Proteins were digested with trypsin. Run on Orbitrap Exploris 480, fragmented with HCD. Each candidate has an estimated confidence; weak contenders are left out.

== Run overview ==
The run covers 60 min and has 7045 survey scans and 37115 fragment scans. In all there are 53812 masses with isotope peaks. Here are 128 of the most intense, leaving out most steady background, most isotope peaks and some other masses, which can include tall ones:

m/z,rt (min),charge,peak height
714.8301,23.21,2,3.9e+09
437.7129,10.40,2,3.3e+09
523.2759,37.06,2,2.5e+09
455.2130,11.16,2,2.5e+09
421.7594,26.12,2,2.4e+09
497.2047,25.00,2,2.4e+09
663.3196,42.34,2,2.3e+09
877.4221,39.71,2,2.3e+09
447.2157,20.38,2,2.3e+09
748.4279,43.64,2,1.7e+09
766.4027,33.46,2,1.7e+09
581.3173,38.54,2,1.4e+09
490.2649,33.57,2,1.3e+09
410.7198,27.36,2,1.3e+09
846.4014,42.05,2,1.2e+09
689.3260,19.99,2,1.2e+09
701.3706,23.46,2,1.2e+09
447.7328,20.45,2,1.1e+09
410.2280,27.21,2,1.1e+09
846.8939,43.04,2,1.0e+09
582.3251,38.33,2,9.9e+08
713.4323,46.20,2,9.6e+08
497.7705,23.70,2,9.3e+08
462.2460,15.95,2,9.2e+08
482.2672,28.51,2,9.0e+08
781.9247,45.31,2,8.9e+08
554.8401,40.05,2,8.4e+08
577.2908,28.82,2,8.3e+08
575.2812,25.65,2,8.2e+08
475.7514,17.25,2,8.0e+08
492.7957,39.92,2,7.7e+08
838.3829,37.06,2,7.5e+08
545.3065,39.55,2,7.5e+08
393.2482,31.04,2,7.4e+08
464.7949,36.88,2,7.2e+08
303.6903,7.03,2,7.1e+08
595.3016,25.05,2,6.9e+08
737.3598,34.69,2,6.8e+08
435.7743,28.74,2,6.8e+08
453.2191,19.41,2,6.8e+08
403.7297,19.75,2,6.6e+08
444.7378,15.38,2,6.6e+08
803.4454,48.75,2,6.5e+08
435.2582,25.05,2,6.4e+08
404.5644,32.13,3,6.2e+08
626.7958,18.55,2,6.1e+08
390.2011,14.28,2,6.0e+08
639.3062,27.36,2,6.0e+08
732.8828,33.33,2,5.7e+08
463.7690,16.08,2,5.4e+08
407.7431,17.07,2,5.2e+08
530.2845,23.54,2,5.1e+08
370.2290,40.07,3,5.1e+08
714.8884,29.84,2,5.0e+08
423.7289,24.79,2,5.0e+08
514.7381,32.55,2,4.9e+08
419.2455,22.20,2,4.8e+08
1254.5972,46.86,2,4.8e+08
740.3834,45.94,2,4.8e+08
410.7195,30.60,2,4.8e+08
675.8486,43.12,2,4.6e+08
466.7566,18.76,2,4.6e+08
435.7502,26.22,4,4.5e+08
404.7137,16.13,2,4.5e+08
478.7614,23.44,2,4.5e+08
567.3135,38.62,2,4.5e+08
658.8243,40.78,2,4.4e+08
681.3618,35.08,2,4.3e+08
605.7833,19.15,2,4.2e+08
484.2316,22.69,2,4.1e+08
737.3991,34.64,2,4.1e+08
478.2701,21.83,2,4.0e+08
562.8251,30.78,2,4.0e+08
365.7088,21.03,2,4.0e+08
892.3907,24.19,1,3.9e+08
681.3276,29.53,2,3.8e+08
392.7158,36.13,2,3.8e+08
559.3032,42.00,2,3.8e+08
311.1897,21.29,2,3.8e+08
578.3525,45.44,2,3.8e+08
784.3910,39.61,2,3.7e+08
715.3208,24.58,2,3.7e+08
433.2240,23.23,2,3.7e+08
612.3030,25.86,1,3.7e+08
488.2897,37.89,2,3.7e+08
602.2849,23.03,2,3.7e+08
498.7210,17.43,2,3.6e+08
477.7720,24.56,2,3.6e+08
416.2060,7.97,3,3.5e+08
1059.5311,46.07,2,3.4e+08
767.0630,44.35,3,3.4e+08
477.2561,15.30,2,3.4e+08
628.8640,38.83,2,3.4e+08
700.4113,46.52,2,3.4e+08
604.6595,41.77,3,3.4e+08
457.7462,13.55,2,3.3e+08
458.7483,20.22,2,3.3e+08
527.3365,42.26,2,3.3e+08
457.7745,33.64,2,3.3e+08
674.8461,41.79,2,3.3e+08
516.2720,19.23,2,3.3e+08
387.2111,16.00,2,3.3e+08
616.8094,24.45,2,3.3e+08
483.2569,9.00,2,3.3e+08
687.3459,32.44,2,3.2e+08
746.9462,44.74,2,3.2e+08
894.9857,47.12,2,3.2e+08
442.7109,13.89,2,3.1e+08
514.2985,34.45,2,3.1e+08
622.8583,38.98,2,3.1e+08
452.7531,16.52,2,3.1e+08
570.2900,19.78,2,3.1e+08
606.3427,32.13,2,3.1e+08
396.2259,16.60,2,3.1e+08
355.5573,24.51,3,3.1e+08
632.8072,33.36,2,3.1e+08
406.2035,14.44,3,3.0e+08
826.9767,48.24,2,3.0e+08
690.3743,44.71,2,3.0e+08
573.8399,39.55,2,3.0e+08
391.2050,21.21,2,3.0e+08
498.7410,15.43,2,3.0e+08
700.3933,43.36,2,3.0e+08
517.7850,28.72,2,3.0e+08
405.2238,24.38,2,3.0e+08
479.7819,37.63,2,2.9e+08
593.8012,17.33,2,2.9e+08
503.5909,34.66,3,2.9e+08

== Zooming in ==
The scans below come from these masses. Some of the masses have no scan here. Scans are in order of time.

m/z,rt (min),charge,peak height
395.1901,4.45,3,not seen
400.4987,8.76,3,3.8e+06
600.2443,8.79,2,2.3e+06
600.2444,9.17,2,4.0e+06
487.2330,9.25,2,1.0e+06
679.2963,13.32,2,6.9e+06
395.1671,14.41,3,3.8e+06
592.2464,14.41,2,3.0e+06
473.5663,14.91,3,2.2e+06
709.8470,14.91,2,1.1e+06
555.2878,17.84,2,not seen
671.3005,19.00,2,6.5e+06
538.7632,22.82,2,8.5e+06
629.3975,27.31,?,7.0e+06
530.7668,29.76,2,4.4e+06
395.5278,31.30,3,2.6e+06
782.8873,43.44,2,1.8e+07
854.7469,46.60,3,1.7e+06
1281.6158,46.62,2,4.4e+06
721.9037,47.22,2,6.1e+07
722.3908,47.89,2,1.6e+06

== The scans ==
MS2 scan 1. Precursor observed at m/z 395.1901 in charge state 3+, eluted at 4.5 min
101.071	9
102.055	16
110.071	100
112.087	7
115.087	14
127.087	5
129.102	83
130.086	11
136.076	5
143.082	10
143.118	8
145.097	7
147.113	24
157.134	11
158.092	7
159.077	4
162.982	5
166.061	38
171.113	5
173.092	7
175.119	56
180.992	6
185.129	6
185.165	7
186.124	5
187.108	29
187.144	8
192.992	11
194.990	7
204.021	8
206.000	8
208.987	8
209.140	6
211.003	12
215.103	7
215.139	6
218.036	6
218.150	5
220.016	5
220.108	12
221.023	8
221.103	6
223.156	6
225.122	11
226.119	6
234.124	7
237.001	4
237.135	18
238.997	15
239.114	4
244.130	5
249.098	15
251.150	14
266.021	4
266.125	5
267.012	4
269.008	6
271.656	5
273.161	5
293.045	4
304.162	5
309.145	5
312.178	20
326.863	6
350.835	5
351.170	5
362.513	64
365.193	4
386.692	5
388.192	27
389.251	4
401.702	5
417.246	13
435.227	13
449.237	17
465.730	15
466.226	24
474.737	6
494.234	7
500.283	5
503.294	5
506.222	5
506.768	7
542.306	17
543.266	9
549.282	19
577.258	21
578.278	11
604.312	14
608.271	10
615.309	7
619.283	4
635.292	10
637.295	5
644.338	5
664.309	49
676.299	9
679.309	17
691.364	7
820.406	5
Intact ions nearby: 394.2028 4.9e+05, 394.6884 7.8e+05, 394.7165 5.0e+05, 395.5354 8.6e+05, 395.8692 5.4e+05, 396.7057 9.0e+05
Top hit: unassigned

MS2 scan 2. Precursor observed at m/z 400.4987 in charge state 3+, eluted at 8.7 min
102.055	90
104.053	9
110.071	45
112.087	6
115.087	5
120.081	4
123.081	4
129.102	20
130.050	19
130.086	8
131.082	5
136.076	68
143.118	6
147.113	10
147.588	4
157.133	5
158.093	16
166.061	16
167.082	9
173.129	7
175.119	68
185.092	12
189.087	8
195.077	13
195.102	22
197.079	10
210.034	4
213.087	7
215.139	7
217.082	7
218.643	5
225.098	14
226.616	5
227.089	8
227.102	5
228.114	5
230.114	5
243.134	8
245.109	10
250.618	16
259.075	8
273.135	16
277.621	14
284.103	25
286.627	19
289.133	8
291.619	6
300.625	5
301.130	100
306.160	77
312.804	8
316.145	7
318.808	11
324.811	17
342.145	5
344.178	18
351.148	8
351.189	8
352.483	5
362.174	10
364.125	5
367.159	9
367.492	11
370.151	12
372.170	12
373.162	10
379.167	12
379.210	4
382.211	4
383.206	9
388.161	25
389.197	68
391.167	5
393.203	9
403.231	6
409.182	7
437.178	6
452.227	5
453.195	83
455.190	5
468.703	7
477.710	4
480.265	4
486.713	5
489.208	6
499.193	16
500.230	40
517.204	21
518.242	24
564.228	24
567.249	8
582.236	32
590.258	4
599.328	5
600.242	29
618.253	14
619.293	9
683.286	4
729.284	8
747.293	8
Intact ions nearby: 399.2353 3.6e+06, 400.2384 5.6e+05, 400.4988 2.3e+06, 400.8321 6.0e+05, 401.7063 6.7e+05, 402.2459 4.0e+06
Top hit: YHSETEM(ox)MR 0.95
Fragment assignments:
y1+	175.12
y2+	306.16
y3+	453.20
y3++	227.10
y4+	582.24
y4++	291.62
y5+	683.29
y5++	342.15
b2+	301.13
b3+	388.16
b4+	517.20
b5+	618.25
b6+	747.29
y1-NH3+	158.09
y2-NH3+	289.13
y3-CH4SO+	389.20
y3-CH4SO++	195.10
y4-CH4SO+	518.24
y4-H2O+	564.23
b3-H2O+	370.15
b4-H2O+	499.19
b5-H2O+	600.24
b5-H2O++	300.63
b6-H2O+	729.28
a2+	273.14
a4+	489.21
a5+	590.26
precursor-CH4SO+++	379.17
int(SE-CO)	189.09
int(SE)	217.08
int(HS)	225.10
int(HSET)	455.19
imm E	102.06
imm M	104.05
imm H	110.07
imm R-NH3	112.09
imm Y	136.08

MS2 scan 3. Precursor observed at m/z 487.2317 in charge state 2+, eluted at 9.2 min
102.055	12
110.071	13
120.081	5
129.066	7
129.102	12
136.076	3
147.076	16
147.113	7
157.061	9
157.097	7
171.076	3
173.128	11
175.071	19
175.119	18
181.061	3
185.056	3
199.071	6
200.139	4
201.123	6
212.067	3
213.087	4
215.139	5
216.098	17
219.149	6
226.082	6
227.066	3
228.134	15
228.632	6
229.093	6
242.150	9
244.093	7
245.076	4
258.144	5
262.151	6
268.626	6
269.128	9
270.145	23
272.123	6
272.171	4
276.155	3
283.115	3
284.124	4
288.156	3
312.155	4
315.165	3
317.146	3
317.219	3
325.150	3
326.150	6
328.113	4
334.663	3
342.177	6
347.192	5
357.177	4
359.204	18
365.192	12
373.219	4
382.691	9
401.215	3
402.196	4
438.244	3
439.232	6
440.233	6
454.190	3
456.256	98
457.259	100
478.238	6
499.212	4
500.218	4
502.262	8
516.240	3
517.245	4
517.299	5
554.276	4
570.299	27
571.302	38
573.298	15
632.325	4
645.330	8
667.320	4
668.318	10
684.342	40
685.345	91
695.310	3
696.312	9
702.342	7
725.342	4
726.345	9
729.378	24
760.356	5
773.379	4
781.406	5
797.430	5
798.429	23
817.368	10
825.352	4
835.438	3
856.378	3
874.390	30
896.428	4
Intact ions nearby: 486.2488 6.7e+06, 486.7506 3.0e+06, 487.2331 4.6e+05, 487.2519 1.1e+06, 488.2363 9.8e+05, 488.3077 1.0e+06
Top hit: VGDEAETPR 0.99
Fragment assignments:
y1+	175.12
y2+	272.17
y3+	373.22
y4+	502.26
y5+	573.30
y6+	702.34
y7+	817.37
y8+	874.39
b2+	157.10
b3+	272.12
y8-H2O+	856.38
b5-H2O+	454.19
a2+	129.10
imm E	102.06

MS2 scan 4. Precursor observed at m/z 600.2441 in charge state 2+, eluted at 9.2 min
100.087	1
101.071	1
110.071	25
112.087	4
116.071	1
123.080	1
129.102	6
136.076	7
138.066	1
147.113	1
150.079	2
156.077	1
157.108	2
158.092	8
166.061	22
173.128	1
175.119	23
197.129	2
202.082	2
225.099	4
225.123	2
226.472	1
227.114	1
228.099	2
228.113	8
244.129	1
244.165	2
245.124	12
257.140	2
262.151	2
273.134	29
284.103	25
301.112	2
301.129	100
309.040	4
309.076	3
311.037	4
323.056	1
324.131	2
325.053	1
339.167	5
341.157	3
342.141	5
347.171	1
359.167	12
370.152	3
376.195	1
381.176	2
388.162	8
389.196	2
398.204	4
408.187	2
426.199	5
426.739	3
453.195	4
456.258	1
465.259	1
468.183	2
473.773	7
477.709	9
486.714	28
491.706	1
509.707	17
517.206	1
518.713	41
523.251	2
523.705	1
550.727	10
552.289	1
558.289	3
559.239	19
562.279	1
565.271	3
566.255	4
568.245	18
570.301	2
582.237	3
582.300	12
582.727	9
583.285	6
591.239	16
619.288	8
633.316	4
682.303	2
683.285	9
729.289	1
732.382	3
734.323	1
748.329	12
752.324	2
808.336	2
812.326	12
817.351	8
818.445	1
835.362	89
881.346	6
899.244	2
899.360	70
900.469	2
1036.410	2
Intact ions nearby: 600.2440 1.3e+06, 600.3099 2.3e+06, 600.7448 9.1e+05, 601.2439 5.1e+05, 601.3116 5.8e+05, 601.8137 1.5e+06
The same neutral mass as scan 2, in a different charge state. Shared peaks include that scan's b2+, b3+, b4+, y1+, y3+, y4+ and y5+.
Top hit: YHSETEM(ox)MR 0.55; alternatively YHSETEMM(ox)R 0.45
The fragments leave the site open.
Fragment assignments (best match):
y1+	175.12
y3+	453.20
y4+	582.24
y5+	683.29
y6+	812.33
y7+	899.36
y8+	1036.41
y8++	518.71
b2+	301.13
b3+	388.16
b4+	517.21
y1-H2O+	157.11
y1-NH3+	158.09
y3-CH4SO+	389.20
y5-CH4SO+	619.29
y6-CH4SO+	748.33
y7-CH4SO+	835.36
y7-H2O+	881.35
y8-CH4SO++	486.71
y8-H2O++	509.71
b3-H2O+	370.15
b6-H2O+	729.29
a2+	273.13
precursor-CH4SO++	568.25
precursor-H2O++	591.24
int(HS)	225.10
imm H	110.07
imm R-NH3	112.09
imm Y	136.08

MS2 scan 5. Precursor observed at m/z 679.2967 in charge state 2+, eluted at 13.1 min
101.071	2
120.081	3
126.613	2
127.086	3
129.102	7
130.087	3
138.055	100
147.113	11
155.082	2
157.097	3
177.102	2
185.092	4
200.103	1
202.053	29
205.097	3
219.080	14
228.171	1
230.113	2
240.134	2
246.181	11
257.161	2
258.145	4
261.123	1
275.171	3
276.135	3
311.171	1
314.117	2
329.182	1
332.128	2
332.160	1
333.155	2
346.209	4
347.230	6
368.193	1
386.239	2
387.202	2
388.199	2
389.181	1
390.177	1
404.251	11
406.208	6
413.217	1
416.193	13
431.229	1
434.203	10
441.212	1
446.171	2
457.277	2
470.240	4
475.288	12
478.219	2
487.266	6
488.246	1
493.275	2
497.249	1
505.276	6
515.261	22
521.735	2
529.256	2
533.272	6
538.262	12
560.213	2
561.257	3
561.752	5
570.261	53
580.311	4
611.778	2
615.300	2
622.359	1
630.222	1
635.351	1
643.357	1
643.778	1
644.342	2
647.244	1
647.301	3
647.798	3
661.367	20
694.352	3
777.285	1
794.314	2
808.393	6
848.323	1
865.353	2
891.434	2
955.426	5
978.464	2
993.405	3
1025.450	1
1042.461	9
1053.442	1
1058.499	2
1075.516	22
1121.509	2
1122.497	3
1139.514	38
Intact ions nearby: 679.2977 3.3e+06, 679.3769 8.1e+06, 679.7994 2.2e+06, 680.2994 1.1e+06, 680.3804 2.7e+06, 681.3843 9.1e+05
Top hit: AM(ox)PSM(ox)NNSFAQK 0.99
Fragment assignments:
y1+	147.11
y2+	275.17
y3+	346.21
y4+	493.28
y5+	580.31
y6+	694.35
y7+	808.39
y8+	955.43
y8++	478.22
y9+	1042.46
y9++	521.74
y10+	1139.51
y10++	570.26
y11++	643.78
b2+	219.08
y1-H2O+	129.10
y1-NH3+	130.09
y2-H2O+	257.16
y2-NH3+	258.15
y3-NH3+	329.18
y8-CH4SO+	891.43
y9-CH4SO+	978.46
y10-CH4SO+	1075.52
y10-H2O+	1121.51
y10-NH3+	1122.50
y10-CH4SO++	538.26
y10-H2O++	561.26
y10-NH3++	561.75
y11-CH4SO++	611.78
b2-CH4SO+	155.08
precursor-CH4SO++	647.30
int(M(ox)PS-H2O)	314.12
int(M(ox)PS)	332.13
int(SFAQ)	434.20
int(PSM(ox)N)	446.17
int(PSM(ox)NN)	560.21
int(PSM(ox)NNS)	647.24
imm Q	101.07
imm F	120.08
precursor-CH4SO++ iso1	647.80

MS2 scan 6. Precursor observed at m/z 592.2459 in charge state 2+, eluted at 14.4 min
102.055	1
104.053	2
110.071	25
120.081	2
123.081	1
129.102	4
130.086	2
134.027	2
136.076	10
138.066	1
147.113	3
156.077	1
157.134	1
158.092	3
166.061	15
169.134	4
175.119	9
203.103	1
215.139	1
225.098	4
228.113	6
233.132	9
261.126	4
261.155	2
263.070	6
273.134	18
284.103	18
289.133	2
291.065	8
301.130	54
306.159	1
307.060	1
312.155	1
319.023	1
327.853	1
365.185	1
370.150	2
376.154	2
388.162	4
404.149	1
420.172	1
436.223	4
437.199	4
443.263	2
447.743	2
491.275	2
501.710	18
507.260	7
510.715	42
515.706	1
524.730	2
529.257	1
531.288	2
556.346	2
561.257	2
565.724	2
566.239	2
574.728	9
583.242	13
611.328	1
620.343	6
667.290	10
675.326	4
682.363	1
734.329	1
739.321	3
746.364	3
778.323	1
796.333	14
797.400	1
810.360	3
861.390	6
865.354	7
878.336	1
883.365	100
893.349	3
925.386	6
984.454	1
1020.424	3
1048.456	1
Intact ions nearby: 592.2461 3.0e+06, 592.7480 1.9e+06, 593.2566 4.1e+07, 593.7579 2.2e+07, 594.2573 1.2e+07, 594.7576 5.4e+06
Compared with scan 2, the neutral mass is about 16.00 Da lighter. Shared peaks include scan 2's b2+, b3+, y1+ and y2+. Moved by the same mass: scan 2's y3+ to 437.20, y4+ to 566.24, y5+ to 667.29.
Top hit: YHSETEMMR 0.99
Fragment assignments:
y1+	175.12
y2+	306.16
y3+	437.20
y4+	566.24
y5+	667.29
y6+	796.33
y7+	883.37
y8+	1020.42
y8++	510.72
b2+	301.13
b3+	388.16
b7+	878.34
y1-NH3+	158.09
y2-NH3+	289.13
y3-NH3+	420.17
y6-H2O+	778.32
y7-H2O+	865.35
y8-H2O++	501.71
b3-H2O+	370.15
a2+	273.13
precursor-H2O++	583.24
int(HS)	225.10
imm E	102.06
imm M	104.05
imm H	110.07
imm Y	136.08

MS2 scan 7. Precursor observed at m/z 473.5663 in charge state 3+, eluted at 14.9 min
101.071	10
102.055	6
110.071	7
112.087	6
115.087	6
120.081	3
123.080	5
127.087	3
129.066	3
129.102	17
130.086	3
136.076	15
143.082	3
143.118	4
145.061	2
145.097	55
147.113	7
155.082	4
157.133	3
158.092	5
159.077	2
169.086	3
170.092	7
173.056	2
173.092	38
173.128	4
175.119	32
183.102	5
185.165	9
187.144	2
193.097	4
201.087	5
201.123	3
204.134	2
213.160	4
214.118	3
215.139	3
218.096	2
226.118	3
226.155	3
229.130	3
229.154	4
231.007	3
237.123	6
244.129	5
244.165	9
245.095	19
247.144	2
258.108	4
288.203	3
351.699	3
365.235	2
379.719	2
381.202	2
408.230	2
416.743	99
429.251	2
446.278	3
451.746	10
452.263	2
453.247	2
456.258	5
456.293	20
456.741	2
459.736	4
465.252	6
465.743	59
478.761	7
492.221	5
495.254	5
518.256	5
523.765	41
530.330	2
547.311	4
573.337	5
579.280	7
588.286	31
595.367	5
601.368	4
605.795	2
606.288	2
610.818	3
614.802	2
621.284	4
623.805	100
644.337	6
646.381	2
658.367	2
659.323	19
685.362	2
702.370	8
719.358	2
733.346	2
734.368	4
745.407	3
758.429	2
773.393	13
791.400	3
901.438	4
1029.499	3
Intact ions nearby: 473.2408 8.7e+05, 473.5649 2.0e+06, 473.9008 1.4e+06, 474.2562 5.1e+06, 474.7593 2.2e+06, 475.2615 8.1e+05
Top hit: TAAEGASEEELRR 0.99
Fragment assignments:
y1+	175.12
y5++	351.70
y7++	459.74
y8++	495.25
y9++	523.77
y10++	588.29
y11++	623.81
y12++	659.32
b2+	173.09
b3+	244.13
y1-NH3+	158.09
y5-NH3+	685.36
y7-NH3+	901.44
y9-NH3+	1029.50
y10-H2O++	579.28
y11-H2O++	614.80
b2-H2O+	155.08
b3-H2O+	226.12
a2+	145.10
int(GA-CO)	101.07
int(AA-CO)	115.09
int(GA)	129.07
int(AA)	143.08
int(AS)	159.08
int(AE)	201.09
int(AEG)	258.11
imm E	102.06
imm R-NH3	112.09

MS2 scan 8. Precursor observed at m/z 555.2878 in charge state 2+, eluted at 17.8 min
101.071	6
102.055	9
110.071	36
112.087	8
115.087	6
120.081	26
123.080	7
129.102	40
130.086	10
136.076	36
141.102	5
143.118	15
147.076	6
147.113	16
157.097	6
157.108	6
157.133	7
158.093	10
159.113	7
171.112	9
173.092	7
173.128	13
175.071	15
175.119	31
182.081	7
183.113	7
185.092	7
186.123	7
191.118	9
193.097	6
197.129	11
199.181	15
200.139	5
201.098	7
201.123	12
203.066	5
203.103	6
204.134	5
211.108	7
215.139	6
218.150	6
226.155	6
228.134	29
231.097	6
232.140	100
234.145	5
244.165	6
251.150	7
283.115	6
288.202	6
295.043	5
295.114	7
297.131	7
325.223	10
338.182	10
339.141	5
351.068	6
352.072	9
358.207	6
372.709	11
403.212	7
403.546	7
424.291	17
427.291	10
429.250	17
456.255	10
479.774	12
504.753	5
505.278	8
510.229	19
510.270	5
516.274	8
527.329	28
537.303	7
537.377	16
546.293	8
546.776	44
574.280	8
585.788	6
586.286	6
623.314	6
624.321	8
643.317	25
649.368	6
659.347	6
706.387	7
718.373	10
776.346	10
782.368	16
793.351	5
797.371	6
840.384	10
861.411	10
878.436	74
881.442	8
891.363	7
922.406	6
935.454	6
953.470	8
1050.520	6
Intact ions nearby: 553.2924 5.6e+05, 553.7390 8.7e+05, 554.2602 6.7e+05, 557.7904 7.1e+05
Top hit: RLSYSVGDGR 0.98
Fragment assignments:
y1+	175.12
y2+	232.14
y8+	840.38
y9+	953.47
b6+	706.39
b8+	878.44
b9+	935.45
y1-H2O+	157.11
y1-NH3+	158.09
b8-NH3+	861.41
precursor-NH3++	546.78
imm R-NH3	112.09
imm Y	136.08

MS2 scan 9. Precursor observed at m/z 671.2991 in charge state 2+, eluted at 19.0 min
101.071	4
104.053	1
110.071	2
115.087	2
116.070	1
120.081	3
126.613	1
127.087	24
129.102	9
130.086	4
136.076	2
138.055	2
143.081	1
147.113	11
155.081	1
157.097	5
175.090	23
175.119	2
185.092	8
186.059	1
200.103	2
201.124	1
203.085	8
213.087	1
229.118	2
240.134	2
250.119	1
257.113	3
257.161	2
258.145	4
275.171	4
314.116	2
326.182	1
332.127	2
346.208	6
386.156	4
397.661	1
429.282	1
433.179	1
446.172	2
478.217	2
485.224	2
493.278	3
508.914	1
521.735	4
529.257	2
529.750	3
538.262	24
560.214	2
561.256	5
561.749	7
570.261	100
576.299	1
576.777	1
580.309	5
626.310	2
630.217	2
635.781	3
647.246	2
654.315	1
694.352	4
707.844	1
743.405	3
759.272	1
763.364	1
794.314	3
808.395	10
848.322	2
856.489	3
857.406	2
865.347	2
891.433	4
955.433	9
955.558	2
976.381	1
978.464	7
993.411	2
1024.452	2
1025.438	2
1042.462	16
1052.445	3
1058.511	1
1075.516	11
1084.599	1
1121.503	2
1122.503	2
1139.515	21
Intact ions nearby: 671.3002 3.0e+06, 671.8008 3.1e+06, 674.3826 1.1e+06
Relative to scan 5, this peptide measures about 16.00 Da lighter. Recurring here: that scan's y6+, y7+, y8+, y8++, y9+, y9++, y10+ and y10++. Moved by the same mass, divided by the ion's charge: that scan's b2+ to 203.09, y11++ to 635.78.
Top hit: AMPSM(ox)NNSFAQK 0.99
Fragment assignments:
y1+	147.11
y2+	275.17
y3+	346.21
y4+	493.28
y5+	580.31
y6+	694.35
y7+	808.40
y8+	955.43
y8++	478.22
y9+	1042.46
y9++	521.74
y10+	1139.52
y10++	570.26
y11++	635.78
b2+	203.09
y1-H2O+	129.10
y1-NH3+	130.09
y2-H2O+	257.16
y2-NH3+	258.15
y8-CH4SO+	891.43
y9-CH4SO+	978.46
y9-H2O+	1024.45
y9-NH3+	1025.44
y10-CH4SO+	1075.52
y10-H2O+	1121.50
y10-CH4SO++	538.26
y10-H2O++	561.26
y10-NH3++	561.75
a2+	175.09
int(PS-CO)	157.10
int(PS)	185.09
int(AQ)	200.10
int(PSM(ox)-H2O)	314.12
int(PSM(ox))	332.13
int(PSM(ox)N)	446.17
int(PSM(ox)NN)	560.21
int(PSM(ox)NNS)	647.25
imm Q	101.07
imm M	104.05
imm F	120.08
y10-H2O+ iso1	1122.50

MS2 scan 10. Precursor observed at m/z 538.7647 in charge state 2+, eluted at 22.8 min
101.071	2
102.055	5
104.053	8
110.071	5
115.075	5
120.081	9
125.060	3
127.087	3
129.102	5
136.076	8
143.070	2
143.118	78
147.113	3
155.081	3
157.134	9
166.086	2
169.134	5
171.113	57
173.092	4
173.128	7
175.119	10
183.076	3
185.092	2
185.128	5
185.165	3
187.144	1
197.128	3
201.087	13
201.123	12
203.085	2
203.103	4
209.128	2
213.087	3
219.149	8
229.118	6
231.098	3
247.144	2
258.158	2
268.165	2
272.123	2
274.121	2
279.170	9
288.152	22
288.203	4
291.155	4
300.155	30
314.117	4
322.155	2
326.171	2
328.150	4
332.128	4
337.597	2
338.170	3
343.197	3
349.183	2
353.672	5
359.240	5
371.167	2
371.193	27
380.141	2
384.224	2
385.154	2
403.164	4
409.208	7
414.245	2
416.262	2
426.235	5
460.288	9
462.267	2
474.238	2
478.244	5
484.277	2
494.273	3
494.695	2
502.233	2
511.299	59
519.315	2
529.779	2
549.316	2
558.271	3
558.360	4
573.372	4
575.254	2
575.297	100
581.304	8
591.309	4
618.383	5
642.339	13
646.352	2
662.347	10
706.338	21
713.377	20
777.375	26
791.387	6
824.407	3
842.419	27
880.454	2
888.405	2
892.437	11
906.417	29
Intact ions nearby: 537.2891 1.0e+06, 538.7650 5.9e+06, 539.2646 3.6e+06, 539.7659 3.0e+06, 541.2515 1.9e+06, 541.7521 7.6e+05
Top hit: AVEAMPGVM(ox)R 0.99
Fragment assignments:
y1+	175.12
y2+	322.16
y4+	478.24
y5+	575.30
y5++	288.15
y6+	706.34
y6++	353.67
y7+	777.38
y8+	906.42
b2+	171.11
b3+	300.16
b4+	371.19
b5+	502.23
y2-CH4SO+	258.16
y4-CH4SO+	414.25
y5-CH4SO+	511.30
y5-NH3+	558.27
y6-CH4SO+	642.34
y7-CH4SO+	713.38
y8-CH4SO+	842.42
y8-H2O+	888.41
a2+	143.12
a4+	343.20
a5+	474.24
int(PG-CO)	127.09
int(PG)	155.08
int(EA-CO)	173.09
int(EA-H2O)	183.08
int(EA)	201.09
int(VE-CO)	201.12
int(AM)	203.09
int(VE)	229.12
int(EAM-H2O)	314.12
int(EAM)	332.13
imm E	102.06
imm M	104.05

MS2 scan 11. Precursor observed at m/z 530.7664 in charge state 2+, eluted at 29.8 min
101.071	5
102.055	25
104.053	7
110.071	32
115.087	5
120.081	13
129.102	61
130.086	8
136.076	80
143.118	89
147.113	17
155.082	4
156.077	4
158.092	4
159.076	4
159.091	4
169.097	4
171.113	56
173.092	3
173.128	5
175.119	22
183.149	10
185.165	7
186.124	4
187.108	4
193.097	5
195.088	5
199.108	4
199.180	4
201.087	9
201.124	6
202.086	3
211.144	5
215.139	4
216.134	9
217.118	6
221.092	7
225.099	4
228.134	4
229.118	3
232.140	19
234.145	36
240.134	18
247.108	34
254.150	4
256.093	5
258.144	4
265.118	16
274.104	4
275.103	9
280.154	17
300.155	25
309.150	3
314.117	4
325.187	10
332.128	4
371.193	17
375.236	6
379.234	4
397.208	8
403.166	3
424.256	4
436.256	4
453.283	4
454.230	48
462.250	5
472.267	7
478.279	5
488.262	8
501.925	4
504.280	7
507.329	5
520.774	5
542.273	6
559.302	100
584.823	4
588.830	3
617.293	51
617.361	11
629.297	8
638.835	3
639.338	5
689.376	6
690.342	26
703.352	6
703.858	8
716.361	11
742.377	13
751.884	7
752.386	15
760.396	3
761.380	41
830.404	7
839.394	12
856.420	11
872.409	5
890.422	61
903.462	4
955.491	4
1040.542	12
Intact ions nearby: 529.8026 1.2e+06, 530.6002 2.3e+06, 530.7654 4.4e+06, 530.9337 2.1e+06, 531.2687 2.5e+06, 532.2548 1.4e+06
Against scan 10, the neutral mass is about 16.00 Da lighter. The peaks in common include that scan's b2+, b3+, b4+ and y1+. Moved by the same mass, divided by the ion's charge: that scan's y4+ to 462.25, y5+ to 559.30, y5++ to 280.15, y6+ to 690.34, y7+ to 761.38.
Top hit: AVEAMPGVMR 0.99
Fragment assignments:
y1+	175.12
y4+	462.25
y5+	559.30
y5++	280.15
y6+	690.34
y7+	761.38
y8+	890.42
b2+	171.11
b3+	300.16
b4+	371.19
y1-NH3+	158.09
y5-NH3+	542.27
y8-H2O+	872.41
a2+	143.12
int(PGV)	254.15
int(EAM-H2O)	314.12
int(EAM)	332.13
imm E	102.06
imm M	104.05
Probable second peptide in the scan: EYEKPLNVYGYSK, charge 3, m/z 530.60; its peaks: y1+ 147.11, y2+ 234.15, y3+ 397.21, y4+ 454.23, y5+ 617.29, y6+ 716.36, y7+ 830.40, y9+ 1040.54

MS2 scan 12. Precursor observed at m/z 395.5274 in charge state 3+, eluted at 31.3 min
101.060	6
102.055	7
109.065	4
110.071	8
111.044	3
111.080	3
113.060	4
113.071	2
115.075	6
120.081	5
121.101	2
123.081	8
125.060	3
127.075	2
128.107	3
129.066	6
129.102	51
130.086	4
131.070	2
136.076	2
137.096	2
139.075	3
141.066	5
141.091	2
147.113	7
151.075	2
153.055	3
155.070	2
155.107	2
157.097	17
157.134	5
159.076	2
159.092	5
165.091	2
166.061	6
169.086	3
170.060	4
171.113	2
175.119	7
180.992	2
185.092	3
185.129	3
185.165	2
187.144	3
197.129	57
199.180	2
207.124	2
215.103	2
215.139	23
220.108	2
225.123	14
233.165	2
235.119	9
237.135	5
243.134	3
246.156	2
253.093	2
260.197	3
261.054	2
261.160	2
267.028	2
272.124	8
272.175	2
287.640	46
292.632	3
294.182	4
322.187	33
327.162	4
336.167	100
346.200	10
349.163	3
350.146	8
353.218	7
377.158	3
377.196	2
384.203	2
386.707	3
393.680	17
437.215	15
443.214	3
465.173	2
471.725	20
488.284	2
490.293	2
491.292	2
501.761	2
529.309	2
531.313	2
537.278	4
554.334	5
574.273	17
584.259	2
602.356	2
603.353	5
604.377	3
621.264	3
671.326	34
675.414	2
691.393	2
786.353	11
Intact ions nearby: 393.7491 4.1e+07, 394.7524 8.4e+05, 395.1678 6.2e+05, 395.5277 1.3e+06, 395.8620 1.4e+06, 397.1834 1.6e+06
Top hit: ELGVDPHDFR 0.99
Fragment assignments:
y1+	175.12
y2+	322.19
y3+	437.22
y4+	574.27
y4++	287.64
y5+	671.33
y5++	336.17
y6+	786.35
y6++	393.68
y7++	443.21
y8++	471.73
b2+	243.13
y5-H2O++	327.16
b2-H2O+	225.12
a1+	102.06
a2+	215.14
int(GV-CO)	129.10
int(GV)	157.10
int(LG)	171.11
int(PH-CO)	207.12
int(VD)	215.10
int(PH)	235.12
int(HD)	253.09
int(GVD)	272.12
int(DPH)	350.15
int(DPHD)	465.17
imm H	110.07
imm F	120.08

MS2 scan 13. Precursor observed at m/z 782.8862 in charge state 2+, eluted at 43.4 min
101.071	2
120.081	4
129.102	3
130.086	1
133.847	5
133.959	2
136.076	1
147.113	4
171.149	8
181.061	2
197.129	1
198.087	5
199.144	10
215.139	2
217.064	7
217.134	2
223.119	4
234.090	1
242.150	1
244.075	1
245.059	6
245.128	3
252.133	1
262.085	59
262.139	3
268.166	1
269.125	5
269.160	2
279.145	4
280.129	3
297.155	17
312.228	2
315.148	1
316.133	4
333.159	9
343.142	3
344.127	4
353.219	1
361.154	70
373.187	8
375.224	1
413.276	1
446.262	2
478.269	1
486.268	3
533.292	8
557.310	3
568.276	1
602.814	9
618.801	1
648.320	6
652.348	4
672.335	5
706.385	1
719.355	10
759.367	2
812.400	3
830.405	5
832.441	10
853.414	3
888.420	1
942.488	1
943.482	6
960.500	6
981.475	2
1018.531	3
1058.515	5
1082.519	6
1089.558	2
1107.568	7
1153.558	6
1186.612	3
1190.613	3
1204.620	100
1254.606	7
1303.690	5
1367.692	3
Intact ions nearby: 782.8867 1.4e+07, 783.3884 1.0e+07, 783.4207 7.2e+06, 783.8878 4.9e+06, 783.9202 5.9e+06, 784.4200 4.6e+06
Top hit: M(ox)NVPFQLADSALDK 0.99
Fragment assignments:
y1+	147.11
y2+	262.14
y3+	375.22
y4+	446.26
y5+	533.29
y6+	648.32
y7+	719.36
y8+	832.44
y9+	960.50
y10+	1107.57
y11+	1204.62
y11++	602.81
y12+	1303.69
y12++	652.35
b2+	262.09
b3+	361.15
y1-H2O+	129.10
y1-NH3+	130.09
y9-H2O+	942.49
y9-NH3+	943.48
y10-H2O+	1089.56
y11-H2O+	1186.61
b2-CH4SO+	198.09
b2-H2O+	244.08
b2-NH3+	245.06
b3-CH4SO+	297.16
b3-H2O+	343.14
b3-NH3+	344.13
a2+	234.09
a3+	333.16
int(VP)	197.13
int(PF-CO)	217.13
int(QL)	242.15
int(PF)	245.13
int(PFQ)	373.19
int(PFQL)	486.27
int(PFQLA)	557.31
int(PFQLAD)	672.34
imm Q	101.07
imm F	120.08
Probable second peptide in the scan: VVITATQMLDSM(ox)IK, charge 2, m/z 783.42; its peaks: b2+ 199.14, b3+ 312.23, b4+ 413.28, y7+ 853.41, y8+ 981.48, y9+ 1082.52, y10+ 1153.56, y11+ 1254.61, y12+ 1367.69

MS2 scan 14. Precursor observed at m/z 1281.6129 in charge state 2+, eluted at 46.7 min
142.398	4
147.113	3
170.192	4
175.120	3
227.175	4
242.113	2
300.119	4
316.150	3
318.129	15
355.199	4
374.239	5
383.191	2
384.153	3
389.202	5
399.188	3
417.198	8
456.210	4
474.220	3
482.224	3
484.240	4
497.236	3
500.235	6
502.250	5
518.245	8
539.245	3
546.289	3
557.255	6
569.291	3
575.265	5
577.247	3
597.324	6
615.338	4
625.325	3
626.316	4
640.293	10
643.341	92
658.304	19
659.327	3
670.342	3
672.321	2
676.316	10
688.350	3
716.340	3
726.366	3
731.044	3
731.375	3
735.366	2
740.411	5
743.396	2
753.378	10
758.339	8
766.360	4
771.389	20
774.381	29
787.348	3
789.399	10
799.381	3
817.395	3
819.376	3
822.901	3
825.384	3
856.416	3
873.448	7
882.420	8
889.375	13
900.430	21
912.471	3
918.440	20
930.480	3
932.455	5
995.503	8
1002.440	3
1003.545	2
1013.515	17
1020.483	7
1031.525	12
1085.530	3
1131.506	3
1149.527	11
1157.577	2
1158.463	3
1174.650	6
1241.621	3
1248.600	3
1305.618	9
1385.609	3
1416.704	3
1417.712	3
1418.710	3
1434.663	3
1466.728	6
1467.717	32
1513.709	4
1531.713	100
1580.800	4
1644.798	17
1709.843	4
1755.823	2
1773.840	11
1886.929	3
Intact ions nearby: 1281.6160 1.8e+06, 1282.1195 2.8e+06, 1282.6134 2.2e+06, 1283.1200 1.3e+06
Top hit: TTDVTGTIELPEGVEM(ox)VMPGDNIK 0.99
Fragment assignments:
y1+	147.11
y3+	374.24
y5+	546.29
y6+	643.34
y7+	774.38
y8+	873.45
y9+	1020.48
y10+	1149.53
y11+	1248.60
y12+	1305.62
y13+	1434.66
y14+	1531.71
y14++	766.36
y15+	1644.80
y15++	822.90
y16+	1773.84
y17+	1886.93
b3+	318.13
b4+	417.20
b5+	518.25
b6+	575.27
b7+	676.32
b8+	789.40
b9+	918.44
b10+	1031.53
y6-H2O+	625.33
y6-NH3+	626.32
y8-NH3+	856.42
y10-CH4SO+	1085.53
y12-CH4SO+	1241.62
y14-CH4SO+	1467.72
y14-H2O+	1513.71
y15-CH4SO+	1580.80
y16-CH4SO+	1709.84
y16-H2O+	1755.82
b3-H2O+	300.12
b4-H2O+	399.19
b5-H2O+	500.24
b6-H2O+	557.26
b7-H2O+	658.30
b8-H2O+	771.39
b9-H2O+	900.43
b10-H2O+	1013.52
a4+	389.20
int(TDV)	316.15
int(PEGV)	383.19
int(PGDN)	384.15
int(PGDNI)	497.24

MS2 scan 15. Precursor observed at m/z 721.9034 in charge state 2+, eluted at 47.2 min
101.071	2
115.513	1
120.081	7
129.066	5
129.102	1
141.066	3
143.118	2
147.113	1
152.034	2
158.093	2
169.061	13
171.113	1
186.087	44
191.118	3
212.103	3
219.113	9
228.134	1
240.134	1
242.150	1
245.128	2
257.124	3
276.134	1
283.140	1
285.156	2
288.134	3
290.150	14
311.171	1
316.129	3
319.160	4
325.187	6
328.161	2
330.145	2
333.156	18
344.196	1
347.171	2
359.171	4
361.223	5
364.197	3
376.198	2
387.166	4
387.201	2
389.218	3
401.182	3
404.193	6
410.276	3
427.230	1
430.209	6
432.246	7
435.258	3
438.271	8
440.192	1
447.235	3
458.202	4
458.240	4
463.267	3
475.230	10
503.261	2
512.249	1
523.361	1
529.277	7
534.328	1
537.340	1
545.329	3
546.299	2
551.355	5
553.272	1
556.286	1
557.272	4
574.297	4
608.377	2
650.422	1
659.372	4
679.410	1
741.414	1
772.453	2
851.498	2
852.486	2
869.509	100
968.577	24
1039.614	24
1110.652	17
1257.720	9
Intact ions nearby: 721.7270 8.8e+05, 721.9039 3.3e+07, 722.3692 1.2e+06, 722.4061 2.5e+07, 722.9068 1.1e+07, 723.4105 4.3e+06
Top hit: GQFAAVPLNILGDK 0.99
Fragment assignments:
y1+	147.11
y3+	319.16
y4+	432.25
y5+	545.33
y6+	659.37
y7+	772.45
y8+	869.51
y8++	435.26
y9+	968.58
y10+	1039.61
y11+	1110.65
y12+	1257.72
b2+	186.09
b3+	333.16
b4+	404.19
b5+	475.23
b6+	574.30
y1-H2O+	129.10
y8-H2O+	851.50
y8-NH3+	852.49
b2-NH3+	169.06
b3-NH3+	316.13
b4-NH3+	387.17
b5-NH3+	458.20
b6-H2O+	556.29
b6-NH3+	557.27
a2+	158.09
a4+	376.20
a5+	447.24
int(AV-CO)	143.12
int(AV)	171.11
int(FA-CO)	191.12
int(FA)	219.11
int(LN)	228.13
int(AAV)	242.15
int(QF)	276.13
int(FAA)	290.15
int(PLN)	325.19
int(QFA)	347.17
int(FAAV)	389.22
int(PLNI)	438.27
int(PLNIL)	551.36
int(PLNILG)	608.38
imm Q	101.07
imm F	120.08

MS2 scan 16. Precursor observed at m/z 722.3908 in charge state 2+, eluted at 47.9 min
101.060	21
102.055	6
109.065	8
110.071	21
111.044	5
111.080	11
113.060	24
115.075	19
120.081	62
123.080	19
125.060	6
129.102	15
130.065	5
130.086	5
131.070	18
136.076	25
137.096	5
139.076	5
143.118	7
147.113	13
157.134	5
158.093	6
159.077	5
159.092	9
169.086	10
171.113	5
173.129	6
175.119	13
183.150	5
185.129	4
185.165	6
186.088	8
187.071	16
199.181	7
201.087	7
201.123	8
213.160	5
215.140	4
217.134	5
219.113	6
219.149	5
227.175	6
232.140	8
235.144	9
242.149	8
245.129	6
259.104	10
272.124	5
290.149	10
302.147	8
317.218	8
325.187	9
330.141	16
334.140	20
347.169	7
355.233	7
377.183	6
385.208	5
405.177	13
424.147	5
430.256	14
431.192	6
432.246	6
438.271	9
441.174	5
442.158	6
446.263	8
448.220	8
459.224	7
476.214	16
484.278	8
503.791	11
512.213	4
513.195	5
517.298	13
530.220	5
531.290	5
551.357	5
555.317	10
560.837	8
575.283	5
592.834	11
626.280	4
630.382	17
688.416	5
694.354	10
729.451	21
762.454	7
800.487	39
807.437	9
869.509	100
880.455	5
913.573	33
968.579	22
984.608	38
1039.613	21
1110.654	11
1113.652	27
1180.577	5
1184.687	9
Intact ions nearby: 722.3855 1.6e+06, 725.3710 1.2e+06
Compared with scan 15, this peptide measures about 0.97 Da heavier. The peaks in common include that scan's y1+, y4+, y8+, y9+, y10+ and y11+. Shifted by that mass: scan 15's b3+ to 334.14, b4+ to 405.18, b5+ to 476.21, b6+ to 575.28.
Top hit: GQ(deam)FAAVPLNILGDK 0.90
Fragment assignments:
y1+	147.11
y4+	432.25
y8+	869.51
y9+	968.58
y10+	1039.61
y11+	1110.65
b2+	187.07
b3+	334.14
b4+	405.18
b5+	476.21
b6+	575.28
y1-H2O+	129.10
y1-NH3+	130.09
a2+	159.08
a4+	377.18
a5+	448.22
int(AAV)	242.15
int(FAA)	290.15
int(PLN)	325.19
int(PLNI)	438.27
int(PLNIL)	551.36
imm F	120.08

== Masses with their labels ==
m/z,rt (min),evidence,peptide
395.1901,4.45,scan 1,not assigned
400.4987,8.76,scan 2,YHSETEM(ox)MR
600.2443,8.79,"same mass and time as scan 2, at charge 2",YHSETEM(ox)MR
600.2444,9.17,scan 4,YHSETEM(ox)MR (site uncertain)
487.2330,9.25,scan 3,VGDEAETPR
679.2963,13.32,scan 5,AM(ox)PSM(ox)NNSFAQK
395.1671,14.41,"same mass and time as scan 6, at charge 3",YHSETEMMR
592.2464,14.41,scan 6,YHSETEMMR
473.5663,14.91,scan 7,TAAEGASEEELRR
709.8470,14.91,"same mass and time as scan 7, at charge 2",TAAEGASEEELRR
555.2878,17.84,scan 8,RLSYSVGDGR
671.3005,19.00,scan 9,AMPSM(ox)NNSFAQK
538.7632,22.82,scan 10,AVEAMPGVM(ox)R
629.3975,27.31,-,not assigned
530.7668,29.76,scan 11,AVEAMPGVMR
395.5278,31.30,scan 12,ELGVDPHDFR
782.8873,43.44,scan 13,M(ox)NVPFQLADSALDK
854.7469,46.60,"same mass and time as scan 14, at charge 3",TTDVTGTIELPEGVEM(ox)VMPGDNIK
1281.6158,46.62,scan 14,TTDVTGTIELPEGVEM(ox)VMPGDNIK
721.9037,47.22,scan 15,GQFAAVPLNILGDK
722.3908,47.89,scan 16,GQ(deam)FAAVPLNILGDK